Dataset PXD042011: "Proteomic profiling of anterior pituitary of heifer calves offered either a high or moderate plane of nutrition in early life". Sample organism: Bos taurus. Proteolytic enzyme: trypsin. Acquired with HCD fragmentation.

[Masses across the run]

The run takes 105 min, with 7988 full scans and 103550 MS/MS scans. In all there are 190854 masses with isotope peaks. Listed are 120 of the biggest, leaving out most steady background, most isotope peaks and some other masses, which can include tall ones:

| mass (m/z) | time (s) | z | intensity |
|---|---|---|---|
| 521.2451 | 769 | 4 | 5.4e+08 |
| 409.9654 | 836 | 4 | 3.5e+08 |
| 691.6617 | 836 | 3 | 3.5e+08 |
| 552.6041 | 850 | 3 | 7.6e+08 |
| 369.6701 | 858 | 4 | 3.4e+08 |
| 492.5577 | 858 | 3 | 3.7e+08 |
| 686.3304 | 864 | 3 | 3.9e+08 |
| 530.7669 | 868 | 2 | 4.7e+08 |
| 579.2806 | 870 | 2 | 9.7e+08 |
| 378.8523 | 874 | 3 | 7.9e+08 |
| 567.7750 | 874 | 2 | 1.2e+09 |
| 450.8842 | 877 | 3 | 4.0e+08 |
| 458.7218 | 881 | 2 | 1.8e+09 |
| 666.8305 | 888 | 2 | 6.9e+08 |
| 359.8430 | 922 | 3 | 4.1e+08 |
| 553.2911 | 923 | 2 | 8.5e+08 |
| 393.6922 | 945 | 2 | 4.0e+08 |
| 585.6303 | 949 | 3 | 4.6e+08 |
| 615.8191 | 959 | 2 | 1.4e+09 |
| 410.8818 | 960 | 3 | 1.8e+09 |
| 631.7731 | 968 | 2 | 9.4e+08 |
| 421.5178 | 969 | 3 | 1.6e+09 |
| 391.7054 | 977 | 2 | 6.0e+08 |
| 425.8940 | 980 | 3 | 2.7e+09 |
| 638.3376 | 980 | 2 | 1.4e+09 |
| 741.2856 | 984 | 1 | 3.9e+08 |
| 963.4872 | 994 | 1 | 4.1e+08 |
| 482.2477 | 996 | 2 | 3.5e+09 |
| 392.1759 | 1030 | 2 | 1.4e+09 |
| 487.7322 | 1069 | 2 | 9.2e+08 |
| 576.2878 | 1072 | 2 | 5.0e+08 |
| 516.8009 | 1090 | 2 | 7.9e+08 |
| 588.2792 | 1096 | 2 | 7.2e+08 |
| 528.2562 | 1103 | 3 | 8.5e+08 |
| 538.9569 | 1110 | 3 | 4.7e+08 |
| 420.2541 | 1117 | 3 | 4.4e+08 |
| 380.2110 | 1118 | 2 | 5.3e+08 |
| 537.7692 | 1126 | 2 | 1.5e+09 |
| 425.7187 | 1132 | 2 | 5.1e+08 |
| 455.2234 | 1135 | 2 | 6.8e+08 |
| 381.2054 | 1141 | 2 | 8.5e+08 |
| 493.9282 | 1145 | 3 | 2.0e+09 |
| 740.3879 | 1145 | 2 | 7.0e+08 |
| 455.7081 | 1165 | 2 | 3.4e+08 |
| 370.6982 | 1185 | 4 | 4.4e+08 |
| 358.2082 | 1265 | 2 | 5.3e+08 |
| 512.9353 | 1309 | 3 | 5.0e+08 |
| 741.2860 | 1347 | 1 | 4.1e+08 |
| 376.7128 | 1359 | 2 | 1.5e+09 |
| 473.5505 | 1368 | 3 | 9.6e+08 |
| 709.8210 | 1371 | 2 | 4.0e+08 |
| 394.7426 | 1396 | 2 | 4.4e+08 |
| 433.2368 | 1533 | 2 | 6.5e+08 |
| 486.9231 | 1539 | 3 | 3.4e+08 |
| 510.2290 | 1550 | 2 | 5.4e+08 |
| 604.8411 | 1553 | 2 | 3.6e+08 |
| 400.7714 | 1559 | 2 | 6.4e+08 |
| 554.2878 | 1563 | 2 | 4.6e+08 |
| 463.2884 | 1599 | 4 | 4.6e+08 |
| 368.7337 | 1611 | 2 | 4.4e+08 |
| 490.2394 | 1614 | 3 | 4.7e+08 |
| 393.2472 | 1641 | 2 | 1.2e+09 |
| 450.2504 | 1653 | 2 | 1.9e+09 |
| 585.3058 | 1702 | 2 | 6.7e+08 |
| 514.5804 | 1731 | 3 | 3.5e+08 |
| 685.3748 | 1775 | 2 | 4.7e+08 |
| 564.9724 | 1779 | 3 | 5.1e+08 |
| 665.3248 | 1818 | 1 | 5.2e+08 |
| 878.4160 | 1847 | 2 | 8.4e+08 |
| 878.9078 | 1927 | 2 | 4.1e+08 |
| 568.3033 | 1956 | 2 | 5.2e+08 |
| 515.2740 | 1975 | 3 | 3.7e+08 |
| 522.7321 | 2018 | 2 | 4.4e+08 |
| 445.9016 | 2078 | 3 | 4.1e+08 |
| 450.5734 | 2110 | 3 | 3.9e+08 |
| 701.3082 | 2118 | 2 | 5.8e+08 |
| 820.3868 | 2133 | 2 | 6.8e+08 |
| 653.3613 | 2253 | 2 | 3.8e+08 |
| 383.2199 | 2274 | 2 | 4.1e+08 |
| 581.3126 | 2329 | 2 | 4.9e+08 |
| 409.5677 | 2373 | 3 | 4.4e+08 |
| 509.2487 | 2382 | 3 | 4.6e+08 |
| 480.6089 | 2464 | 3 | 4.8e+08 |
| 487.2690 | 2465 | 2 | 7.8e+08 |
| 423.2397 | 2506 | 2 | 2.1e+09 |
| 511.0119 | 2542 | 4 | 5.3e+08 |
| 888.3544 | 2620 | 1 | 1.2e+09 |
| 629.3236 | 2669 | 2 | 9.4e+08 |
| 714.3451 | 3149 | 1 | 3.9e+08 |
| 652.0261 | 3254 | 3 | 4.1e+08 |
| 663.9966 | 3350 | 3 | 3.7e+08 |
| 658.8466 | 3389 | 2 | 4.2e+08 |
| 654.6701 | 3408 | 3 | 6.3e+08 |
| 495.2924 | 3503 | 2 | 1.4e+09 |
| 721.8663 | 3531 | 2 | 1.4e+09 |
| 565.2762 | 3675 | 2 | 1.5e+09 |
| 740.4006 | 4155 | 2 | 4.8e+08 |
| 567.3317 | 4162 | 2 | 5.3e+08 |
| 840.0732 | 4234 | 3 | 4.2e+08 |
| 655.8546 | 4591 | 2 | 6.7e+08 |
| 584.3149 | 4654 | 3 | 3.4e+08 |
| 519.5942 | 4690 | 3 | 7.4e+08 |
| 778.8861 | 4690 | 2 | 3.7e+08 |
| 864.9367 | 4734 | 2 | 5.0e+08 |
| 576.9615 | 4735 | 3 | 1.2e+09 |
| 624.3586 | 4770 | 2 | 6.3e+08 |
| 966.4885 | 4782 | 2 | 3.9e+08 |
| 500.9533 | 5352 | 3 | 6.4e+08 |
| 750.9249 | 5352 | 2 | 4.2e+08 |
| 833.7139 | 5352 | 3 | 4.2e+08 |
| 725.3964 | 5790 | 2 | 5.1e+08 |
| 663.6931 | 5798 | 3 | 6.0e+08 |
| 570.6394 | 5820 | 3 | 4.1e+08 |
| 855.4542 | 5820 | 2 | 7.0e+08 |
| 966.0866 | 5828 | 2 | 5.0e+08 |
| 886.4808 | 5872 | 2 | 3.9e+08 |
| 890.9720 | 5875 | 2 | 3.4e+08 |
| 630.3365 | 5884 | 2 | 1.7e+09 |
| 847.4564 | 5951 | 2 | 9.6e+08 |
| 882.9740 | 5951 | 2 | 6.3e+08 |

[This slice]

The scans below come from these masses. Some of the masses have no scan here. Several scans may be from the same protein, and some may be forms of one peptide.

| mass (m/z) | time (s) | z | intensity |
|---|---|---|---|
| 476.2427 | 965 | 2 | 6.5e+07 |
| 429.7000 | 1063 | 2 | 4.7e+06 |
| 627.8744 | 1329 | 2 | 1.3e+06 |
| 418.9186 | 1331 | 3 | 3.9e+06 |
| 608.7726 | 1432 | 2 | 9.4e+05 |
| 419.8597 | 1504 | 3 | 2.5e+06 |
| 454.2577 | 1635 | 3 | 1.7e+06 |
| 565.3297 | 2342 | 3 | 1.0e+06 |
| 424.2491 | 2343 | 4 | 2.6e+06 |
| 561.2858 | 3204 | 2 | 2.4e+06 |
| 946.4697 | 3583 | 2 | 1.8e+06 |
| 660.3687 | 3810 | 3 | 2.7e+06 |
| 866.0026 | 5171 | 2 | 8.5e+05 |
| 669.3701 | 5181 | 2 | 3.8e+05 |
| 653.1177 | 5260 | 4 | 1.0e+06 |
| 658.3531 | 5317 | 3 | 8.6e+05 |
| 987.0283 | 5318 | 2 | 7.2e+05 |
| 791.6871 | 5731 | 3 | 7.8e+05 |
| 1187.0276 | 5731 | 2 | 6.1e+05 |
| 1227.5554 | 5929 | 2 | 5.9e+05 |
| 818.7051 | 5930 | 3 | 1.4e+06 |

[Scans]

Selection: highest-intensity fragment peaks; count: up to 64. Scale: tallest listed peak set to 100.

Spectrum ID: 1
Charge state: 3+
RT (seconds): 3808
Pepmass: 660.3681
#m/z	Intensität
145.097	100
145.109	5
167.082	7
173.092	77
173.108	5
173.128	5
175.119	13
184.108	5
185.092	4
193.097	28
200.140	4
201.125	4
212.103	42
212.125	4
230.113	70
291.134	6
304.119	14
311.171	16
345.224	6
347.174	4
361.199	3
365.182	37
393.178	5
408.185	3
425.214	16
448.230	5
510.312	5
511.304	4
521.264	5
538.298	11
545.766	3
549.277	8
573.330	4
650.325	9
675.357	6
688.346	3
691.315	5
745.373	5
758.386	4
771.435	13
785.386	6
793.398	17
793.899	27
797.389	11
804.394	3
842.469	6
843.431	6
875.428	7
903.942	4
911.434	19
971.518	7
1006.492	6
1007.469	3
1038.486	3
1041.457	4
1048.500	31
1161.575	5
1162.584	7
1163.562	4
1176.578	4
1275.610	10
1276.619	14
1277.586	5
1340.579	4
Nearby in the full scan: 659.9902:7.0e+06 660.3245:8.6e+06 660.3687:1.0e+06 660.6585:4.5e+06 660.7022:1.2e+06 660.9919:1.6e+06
Putative peptide: SLKPGALNNLEAPTIDGLR
Est. probability: 90%
Runners-up: none
From: STAM-binding protein (STAMBP, F6PXF3)
Explained peaks:
m/z 771.435: y7
m/z 175.119: y1
m/z 971.518: y9
m/z 345.224: y3
m/z 842.469: y8
m/z 173.128: a2
m/z 573.330: y5
m/z 201.125: b2

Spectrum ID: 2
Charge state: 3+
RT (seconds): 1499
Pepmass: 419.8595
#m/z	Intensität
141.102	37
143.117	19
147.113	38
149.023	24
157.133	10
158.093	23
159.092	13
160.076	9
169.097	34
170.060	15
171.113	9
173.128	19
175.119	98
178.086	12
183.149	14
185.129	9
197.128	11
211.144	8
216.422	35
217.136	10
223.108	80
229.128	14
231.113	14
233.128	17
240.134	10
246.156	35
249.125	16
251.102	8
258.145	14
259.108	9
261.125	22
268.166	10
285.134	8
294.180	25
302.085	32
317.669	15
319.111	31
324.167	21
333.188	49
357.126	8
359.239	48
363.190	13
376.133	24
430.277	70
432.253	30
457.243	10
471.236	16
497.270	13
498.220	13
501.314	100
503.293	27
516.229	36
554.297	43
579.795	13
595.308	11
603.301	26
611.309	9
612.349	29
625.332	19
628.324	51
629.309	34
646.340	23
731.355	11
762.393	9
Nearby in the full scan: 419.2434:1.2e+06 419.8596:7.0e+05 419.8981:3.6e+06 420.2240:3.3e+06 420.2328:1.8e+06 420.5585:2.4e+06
Putative peptide: SYEFQGSHFR
Est. probability: 90%
Runners-up: none
From: Dipeptidyl peptidase 3 (DPP3, A0AAA9T7D8)
Explained peaks:
m/z 175.119: y1
m/z 223.108: a2
m/z 603.301: y5
m/z 158.093: y1-NH3
m/z 731.355: y6
m/z 251.102: b2

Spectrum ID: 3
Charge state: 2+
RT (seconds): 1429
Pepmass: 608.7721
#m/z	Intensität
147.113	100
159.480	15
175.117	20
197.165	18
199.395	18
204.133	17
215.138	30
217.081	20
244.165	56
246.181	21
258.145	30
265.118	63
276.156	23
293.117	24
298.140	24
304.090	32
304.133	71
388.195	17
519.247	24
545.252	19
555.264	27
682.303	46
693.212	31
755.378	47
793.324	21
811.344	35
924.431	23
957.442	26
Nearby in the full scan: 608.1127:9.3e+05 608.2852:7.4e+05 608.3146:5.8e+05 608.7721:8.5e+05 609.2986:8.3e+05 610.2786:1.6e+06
Putative peptide: EYLEYNEEK
Est. probability: 99%
Runners-up: none
From: STAM-binding protein (STAMBP, F6PXF3)
Explained peaks:
m/z 147.113: y1
m/z 265.118: a2
m/z 682.303: y5
m/z 811.344: y6
m/z 258.145: y2-H2O
m/z 293.117: b2
m/z 924.431: y7
m/z 276.156: y2

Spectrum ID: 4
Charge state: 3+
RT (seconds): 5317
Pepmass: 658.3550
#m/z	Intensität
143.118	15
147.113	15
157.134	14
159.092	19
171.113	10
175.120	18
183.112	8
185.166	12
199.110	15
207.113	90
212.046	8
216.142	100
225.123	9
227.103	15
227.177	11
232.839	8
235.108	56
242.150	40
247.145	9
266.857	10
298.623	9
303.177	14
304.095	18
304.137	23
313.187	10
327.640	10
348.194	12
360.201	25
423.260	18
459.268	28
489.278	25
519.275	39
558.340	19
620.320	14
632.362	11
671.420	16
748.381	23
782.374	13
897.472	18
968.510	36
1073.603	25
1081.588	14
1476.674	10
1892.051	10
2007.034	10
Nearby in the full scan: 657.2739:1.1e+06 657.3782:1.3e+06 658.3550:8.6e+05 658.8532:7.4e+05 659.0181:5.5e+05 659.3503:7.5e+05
Putative peptide: FVSC[+57.0215]LLEQPEVLVVGAGR
Est. probability: 90%
Runners-up: none
From: Rab3 GTPase-activating protein catalytic subunit (RAB3GAP1, A0A3Q1MFP2)
Explained peaks:
m/z 459.268: y5
m/z 360.201: y4
m/z 558.340: y6
m/z 175.120: y1
m/z 671.420: y7
m/z 303.177: y3
m/z 247.145: b2

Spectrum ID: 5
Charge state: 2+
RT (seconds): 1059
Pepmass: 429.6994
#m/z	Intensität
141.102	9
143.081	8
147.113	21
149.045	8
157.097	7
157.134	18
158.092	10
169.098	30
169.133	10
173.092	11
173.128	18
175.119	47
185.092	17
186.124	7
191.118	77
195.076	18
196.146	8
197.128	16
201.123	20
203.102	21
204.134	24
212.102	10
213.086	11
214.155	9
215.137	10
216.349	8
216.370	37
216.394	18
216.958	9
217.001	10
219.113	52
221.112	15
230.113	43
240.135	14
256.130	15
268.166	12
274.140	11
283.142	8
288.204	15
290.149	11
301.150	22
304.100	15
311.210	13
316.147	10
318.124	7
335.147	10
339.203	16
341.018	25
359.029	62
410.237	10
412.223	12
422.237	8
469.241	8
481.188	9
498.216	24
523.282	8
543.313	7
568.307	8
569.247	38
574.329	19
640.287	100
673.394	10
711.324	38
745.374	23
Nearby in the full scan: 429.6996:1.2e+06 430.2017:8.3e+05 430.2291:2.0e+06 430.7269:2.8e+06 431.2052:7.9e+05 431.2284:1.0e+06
Putative peptide: FAAAYC[+57.0215]R
Est. probability: 99%
Runners-up: none
From: Pyruvate dehydrogenase E1 component subunit alpha, somatic form, mitochondrial (PDHA1, A7MB35)
Explained peaks:
m/z 640.287: y5
m/z 191.118: a2
m/z 219.113: b2
m/z 175.119: y1
m/z 711.324: y6
m/z 569.247: y4
m/z 498.216: y3
m/z 290.149: b3
m/z 158.092: y1-NH3
m/z 335.147: y2
m/z 481.188: y3-NH3
m/z 318.124: y2-NH3

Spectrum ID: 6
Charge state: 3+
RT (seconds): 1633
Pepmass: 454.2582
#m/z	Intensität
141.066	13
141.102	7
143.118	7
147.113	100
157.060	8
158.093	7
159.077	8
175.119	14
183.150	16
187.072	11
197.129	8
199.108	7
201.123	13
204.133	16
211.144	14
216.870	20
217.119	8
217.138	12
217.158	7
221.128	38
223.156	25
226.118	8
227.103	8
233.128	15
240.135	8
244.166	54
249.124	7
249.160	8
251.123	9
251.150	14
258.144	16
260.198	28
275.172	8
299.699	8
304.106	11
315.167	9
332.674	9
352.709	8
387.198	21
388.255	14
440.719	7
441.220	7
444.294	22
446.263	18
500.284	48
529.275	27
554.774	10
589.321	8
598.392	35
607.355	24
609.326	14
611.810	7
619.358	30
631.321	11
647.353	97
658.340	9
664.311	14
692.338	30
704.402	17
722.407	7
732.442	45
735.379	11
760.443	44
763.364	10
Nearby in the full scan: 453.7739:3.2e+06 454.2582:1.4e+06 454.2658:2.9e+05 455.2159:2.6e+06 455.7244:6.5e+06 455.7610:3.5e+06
Putative peptide: VTRGDYAPILQK
Est. probability: 99%
Runners-up: none
From: Dipeptidyl peptidase 3 (DPP3, A0AAA9T7D8)
Explained peaks:
m/z 147.113: y1
m/z 598.392: y5
m/z 692.338: b6
m/z 529.275: b5
m/z 258.144: y2-NH3
m/z 388.255: y3
m/z 201.123: b2
m/z 735.379: a7
m/z 763.364: b7
m/z 299.699: y5^2
m/z 275.172: y2

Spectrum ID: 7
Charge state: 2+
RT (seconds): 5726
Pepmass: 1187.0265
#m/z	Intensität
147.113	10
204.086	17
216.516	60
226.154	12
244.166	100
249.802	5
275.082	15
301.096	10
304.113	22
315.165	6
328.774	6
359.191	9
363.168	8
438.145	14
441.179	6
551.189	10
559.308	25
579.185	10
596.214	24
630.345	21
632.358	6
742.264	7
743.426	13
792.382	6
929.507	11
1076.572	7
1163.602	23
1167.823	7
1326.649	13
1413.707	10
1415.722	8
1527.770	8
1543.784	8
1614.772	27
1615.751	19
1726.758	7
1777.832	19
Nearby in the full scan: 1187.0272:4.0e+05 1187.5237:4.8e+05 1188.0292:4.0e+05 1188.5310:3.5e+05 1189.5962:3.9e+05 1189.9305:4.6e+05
Putative peptide: GTC[+57.0215]NYYSNSYSFWLASLDPK
Est. probability: 99%
Runners-up: none
From: Collagen alpha-3(IV) chain (COL4A3, Q28084)
Explained peaks:
m/z 244.166: y2
m/z 1614.772: y14
m/z 559.308: y5
m/z 596.214: b5
m/z 1163.602: y10
m/z 630.345: y6
m/z 1777.832: y15
m/z 275.082: int(C[+57.0215]N)
m/z 438.145: int(C[+57.0215]NY)
m/z 743.426: y7
m/z 1326.649: y11
m/z 226.154: y2-H2O
m/z 929.507: y8
m/z 1413.707: y12
m/z 579.185: b5-NH3
m/z 301.096: b3-H2O
m/z 147.113: y1
m/z 359.191: y3
m/z 1527.770: y13
m/z 742.264: b6-NH3
m/z 1076.572: y9
m/z 441.179: int(NYY)

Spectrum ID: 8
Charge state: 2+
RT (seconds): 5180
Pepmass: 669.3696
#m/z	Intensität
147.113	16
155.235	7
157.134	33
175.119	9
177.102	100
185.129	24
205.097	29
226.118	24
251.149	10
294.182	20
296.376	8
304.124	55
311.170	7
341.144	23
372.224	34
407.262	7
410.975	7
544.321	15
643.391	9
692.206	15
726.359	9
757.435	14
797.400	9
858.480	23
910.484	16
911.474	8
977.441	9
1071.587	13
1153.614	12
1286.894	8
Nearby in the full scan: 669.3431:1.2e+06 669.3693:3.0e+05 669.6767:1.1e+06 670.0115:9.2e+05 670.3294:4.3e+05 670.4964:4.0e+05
Putative peptide: ALGSVLAYLTDSK
Est. probability: 90%
Runners-up: none
From: Paladin (PALD1, A0A3Q1N7G2)
Explained peaks:
m/z 157.134: a2
m/z 185.129: b2
m/z 147.113: y1
m/z 910.484: y8
m/z 757.435: b8-H2O
m/z 1153.614: y11
m/z 797.400: y7
m/z 726.359: y6
m/z 311.170: b4-H2O

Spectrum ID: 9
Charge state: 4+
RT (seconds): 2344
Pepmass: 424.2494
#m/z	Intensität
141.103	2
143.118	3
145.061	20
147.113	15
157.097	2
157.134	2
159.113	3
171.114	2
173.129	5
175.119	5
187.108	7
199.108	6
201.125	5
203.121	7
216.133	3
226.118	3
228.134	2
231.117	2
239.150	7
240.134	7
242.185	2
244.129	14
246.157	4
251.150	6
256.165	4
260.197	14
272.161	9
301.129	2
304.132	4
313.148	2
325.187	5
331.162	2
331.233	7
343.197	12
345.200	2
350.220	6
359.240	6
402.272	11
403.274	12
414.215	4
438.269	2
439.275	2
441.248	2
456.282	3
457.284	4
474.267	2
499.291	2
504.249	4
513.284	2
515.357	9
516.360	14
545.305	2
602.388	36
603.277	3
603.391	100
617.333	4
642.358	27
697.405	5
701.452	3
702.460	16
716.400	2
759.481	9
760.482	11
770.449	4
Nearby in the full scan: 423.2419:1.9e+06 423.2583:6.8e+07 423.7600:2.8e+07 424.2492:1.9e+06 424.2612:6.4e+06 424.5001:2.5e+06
Putative peptide: VLHYLAVQKPADLAR
Est. probability: 90%
Runners-up: none
From: Rab3 GTPase-activating protein catalytic subunit (RAB3GAP1, A0A3Q1MFP2)
Explained peaks:
m/z 642.358: y6
m/z 359.240: y3
m/z 350.220: b3
m/z 697.405: b6
m/z 175.119: y1
m/z 770.449: y7
m/z 246.157: y2
m/z 545.305: y5
m/z 513.284: b4
m/z 499.291: y9^2
m/z 474.267: y4
m/z 716.400: b13-NH3^2
m/z 441.248: y8-NH3^2
Likely co-fragmented peptide: SGVSLAALK [z=2] - b2 145.061, y1 147.113, b3 244.129, y2 260.197, b4 331.162, y3 331.233, y4 402.272, y5 515.357, y6 602.388, y7 701.452

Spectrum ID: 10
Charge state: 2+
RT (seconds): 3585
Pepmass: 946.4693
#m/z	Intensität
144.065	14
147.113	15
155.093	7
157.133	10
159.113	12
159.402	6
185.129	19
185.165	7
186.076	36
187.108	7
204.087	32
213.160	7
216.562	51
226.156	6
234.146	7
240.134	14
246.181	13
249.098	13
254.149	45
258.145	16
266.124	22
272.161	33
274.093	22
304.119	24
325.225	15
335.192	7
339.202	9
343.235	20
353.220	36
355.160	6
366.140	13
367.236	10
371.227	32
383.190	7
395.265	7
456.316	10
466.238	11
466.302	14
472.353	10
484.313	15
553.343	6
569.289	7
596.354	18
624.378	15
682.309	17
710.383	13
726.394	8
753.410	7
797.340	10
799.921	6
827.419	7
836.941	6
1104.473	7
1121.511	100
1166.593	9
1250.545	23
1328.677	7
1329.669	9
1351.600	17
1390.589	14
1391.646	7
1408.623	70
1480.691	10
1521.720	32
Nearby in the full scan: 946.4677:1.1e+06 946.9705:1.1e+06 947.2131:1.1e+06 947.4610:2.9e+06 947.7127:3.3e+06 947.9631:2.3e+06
Putative peptide: LASVLGTEPNLDSEMTSK
Est. probability: 99%
Runners-up: none
From: Dipeptidyl peptidase 3 (DPP3, A0AAA9T7D8)
Explained peaks:
m/z 1121.511: y10
m/z 1408.623: y13
m/z 254.149: b3-H2O
m/z 353.220: b4-H2O
m/z 272.161: b3
m/z 1521.720: y14
m/z 371.227: b4
m/z 1250.545: y11
m/z 343.235: a4
m/z 185.129: b2
m/z 682.309: y6
m/z 1351.600: y12
m/z 258.145: int(ASV)
m/z 147.113: y1
m/z 624.378: b7-H2O
m/z 484.313: b5
m/z 1390.589: y13-H2O
m/z 466.302: b5-H2O
m/z 240.134: int(ASV-H2O)
m/z 159.113: int(SV-CO)
m/z 466.238: y4
m/z 157.133: a2
m/z 456.316: a5
m/z 797.340: y7
m/z 753.410: b8-H2O
m/z 234.146: y2
m/z 187.108: int(SV)
m/z 1104.473: y10-NH3
m/z 185.165: int(VL-CO)
m/z 335.192: y3
m/z 213.160: int(VL)

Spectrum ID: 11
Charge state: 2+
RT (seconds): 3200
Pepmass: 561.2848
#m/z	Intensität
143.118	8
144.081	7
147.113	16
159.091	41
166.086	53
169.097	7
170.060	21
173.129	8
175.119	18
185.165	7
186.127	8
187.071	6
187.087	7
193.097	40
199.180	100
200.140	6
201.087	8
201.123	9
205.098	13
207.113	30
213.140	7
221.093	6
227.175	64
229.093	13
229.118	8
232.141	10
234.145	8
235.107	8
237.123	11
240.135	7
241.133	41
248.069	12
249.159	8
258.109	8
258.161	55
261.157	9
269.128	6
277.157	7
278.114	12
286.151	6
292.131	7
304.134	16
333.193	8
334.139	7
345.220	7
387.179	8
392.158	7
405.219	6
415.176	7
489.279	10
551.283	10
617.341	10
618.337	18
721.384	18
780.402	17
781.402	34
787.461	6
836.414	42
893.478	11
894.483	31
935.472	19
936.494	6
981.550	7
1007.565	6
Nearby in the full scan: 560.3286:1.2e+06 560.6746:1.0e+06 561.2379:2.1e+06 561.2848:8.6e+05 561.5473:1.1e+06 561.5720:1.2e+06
Putative peptide: WVDGIEQFK
Est. probability: 99%
Runners-up: none
From: Biphenyl hydrolase like (BPHL, F1MFG7)
Explained peaks:
m/z 258.161: a2
m/z 836.414: y7
m/z 159.091: imm. W
m/z 935.472: y8
m/z 721.384: y6
m/z 147.113: y1
m/z 551.283: y4
m/z 277.157: y2-NH3
m/z 405.219: y3-NH3
m/z 286.151: b2

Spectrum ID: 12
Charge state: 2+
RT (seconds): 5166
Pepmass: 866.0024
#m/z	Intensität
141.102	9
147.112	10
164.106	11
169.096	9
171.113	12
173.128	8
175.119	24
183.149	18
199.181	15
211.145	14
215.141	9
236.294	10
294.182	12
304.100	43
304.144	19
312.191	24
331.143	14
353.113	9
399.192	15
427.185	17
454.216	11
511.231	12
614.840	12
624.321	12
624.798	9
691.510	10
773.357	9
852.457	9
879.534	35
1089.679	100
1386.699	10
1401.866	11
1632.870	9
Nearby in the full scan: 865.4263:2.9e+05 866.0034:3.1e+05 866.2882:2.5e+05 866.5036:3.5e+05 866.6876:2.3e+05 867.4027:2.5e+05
Putative peptide: IGC[+57.0215]PLTPLPPVNIAIR
Est. probability: 90%
Runners-up: none
From: Rab3 GTPase-activating protein catalytic subunit (RAB3GAP1, A0A3Q1MFP2)
Explained peaks:
m/z 1089.679: y10
m/z 879.534: y8
m/z 175.119: y1
m/z 312.191: int(PLT)
m/z 331.143: b3
m/z 624.321: b6-H2O
m/z 294.182: int(PPV)
m/z 171.113: b2
m/z 852.457: b8

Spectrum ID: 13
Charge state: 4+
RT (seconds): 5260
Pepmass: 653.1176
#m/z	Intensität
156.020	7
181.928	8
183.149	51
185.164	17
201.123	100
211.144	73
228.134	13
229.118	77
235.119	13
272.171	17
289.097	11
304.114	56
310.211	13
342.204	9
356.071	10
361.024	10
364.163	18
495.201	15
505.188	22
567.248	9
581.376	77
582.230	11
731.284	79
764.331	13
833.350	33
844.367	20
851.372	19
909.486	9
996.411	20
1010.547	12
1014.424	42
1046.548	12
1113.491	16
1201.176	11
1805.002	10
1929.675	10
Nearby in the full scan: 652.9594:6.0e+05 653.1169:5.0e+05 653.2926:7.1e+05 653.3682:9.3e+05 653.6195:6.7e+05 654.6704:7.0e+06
Putative peptide: DLLPLVQC[+57.0215]PTLIVHGEKDPLVPR
Est. probability: 60%
Runners-up: none
From: Biphenyl hydrolase like (BPHL, F1MFG7), if the peptide is right
Explained peaks:
m/z 201.123: a2
m/z 229.118: b2
m/z 581.376: y5
m/z 272.171: y2
m/z 310.211: int(PLV)
m/z 342.204: b3

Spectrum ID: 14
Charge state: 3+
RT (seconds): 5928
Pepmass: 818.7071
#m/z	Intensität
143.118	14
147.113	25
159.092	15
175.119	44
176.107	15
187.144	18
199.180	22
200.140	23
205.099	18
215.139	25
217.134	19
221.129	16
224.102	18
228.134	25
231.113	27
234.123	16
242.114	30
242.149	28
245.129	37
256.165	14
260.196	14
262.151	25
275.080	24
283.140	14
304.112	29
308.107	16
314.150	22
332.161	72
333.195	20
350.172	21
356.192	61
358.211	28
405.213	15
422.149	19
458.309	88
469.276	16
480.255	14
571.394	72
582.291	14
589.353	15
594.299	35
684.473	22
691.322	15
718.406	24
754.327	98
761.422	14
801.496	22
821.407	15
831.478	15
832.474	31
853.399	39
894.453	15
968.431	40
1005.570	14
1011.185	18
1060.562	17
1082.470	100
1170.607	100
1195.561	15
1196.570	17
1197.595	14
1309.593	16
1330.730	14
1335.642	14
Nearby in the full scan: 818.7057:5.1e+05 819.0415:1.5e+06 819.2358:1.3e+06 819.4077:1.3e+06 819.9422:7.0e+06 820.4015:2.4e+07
Putative peptide: FTTMPFLFC[+57.0215]NINDVC[+57.0215]NFASR
Est. probability: 99%
Runners-up: none
From: Collagen alpha-3(IV) chain (COL4A3, Q28084)
Explained peaks:
m/z 1082.470: y9
m/z 754.327: y6
m/z 332.161: b3-H2O
m/z 175.119: y1
m/z 968.431: y8
m/z 853.399: y7
m/z 245.129: y2-NH3
m/z 594.299: y5
m/z 358.211: int(PFL)
m/z 231.113: b2-H2O
m/z 262.151: y2
m/z 350.172: b3
m/z 422.149: int(FC[+57.0215]N)
m/z 1196.570: y10 isotope
m/z 221.129: a2
m/z 1309.593: y11
m/z 1195.561: y10
m/z 480.255: y4

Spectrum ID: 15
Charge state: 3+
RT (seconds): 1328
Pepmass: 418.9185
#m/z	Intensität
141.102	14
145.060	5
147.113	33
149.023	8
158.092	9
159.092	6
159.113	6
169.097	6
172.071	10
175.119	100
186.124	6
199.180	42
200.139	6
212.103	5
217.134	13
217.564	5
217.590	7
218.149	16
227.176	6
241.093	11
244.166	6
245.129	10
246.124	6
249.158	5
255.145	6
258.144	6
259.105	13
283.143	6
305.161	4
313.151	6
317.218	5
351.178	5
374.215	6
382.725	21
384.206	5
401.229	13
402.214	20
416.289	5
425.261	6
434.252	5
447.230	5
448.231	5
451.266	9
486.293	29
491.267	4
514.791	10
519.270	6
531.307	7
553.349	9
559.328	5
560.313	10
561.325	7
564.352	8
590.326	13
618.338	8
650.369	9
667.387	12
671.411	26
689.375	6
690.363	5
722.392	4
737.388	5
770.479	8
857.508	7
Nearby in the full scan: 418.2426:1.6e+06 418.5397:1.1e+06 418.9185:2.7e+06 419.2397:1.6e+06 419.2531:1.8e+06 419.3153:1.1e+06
Putative peptide: LIGNSVGKPLEK
Est. probability: 99%
Runners-up: none
From: Rab3 GTPase-activating protein catalytic subunit (RAB3GAP1, A0A3Q1MFP2)
Explained peaks:
m/z 199.180: a2
m/z 147.113: y1
m/z 486.293: y4
m/z 671.411: y6
m/z 259.105: int(GNS)
m/z 241.093: int(GNS-H2O)
m/z 514.791: y10^2
m/z 770.479: y7
m/z 857.508: y8
m/z 227.176: b2
m/z 258.144: y2-H2O

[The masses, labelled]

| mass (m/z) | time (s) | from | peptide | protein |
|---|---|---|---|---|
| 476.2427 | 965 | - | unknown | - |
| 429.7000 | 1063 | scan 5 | FAAAYC[+57.0215]R | PDHA1 |
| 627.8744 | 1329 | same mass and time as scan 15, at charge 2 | LIGNSVGKPLEK | RAB3GAP1 |
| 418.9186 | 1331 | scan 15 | LIGNSVGKPLEK | RAB3GAP1 |
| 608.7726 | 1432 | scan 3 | EYLEYNEEK | STAMBP |
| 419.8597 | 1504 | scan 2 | SYEFQGSHFR | DPP3 |
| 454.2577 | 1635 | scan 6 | VTRGDYAPILQK | DPP3 |
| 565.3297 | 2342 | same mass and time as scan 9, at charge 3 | VLHYLAVQKPADLAR | RAB3GAP1 |
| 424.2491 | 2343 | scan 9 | VLHYLAVQKPADLAR | RAB3GAP1 |
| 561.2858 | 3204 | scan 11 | WVDGIEQFK | BPHL |
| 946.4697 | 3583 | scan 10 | LASVLGTEPNLDSEMTSK | DPP3 |
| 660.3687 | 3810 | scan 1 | SLKPGALNNLEAPTIDGLR | STAMBP |
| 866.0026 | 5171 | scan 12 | IGC[+57.0215]PLTPLPPVNIAIR | RAB3GAP1 |
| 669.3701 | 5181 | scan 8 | ALGSVLAYLTDSK | PALD1 |
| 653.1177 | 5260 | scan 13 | DLLPLVQC[+57.0215]PTLIVHGEKDPLVPR (uncertain) | BPHL, if the peptide is right |
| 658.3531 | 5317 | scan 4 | FVSC[+57.0215]LLEQPEVLVVGAGR | RAB3GAP1 |
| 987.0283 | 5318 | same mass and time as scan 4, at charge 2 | FVSC[+57.0215]LLEQPEVLVVGAGR | RAB3GAP1 |
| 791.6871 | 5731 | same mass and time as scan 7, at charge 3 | GTC[+57.0215]NYYSNSYSFWLASLDPK | COL4A3 |
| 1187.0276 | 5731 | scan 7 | GTC[+57.0215]NYYSNSYSFWLASLDPK | COL4A3 |
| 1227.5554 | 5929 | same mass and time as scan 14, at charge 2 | FTTMPFLFC[+57.0215]NINDVC[+57.0215]NFASR | COL4A3 |
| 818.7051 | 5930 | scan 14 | FTTMPFLFC[+57.0215]NINDVC[+57.0215]NFASR | COL4A3 |

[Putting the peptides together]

- Scans 1 and 3: 2 peptides of STAM-binding protein (STAMBP, F6PXF3). These scans cover residues 139-147 and 258-276 of its 445 residues.
- Scans 2, 6 and 10: 3 peptides of Dipeptidyl peptidase 3 (DPP3, A0AAA9T7D8). These scans cover residues 236-253 and 256-277 of its 750 residues.
- Scans 4, 9, 12 and 15: 4 peptides of Rab3 GTPase-activating protein catalytic subunit (RAB3GAP1, A0A3Q1MFP2). These scans cover residues 39-50, 216-231, 765-779 and 871-888 of its 989 residues.
- Scans 7 and 14: 2 peptides of Collagen alpha-3(IV) chain (COL4A3, Q28084). These scans cover residues 298-317 and 421-440 of its 471 residues.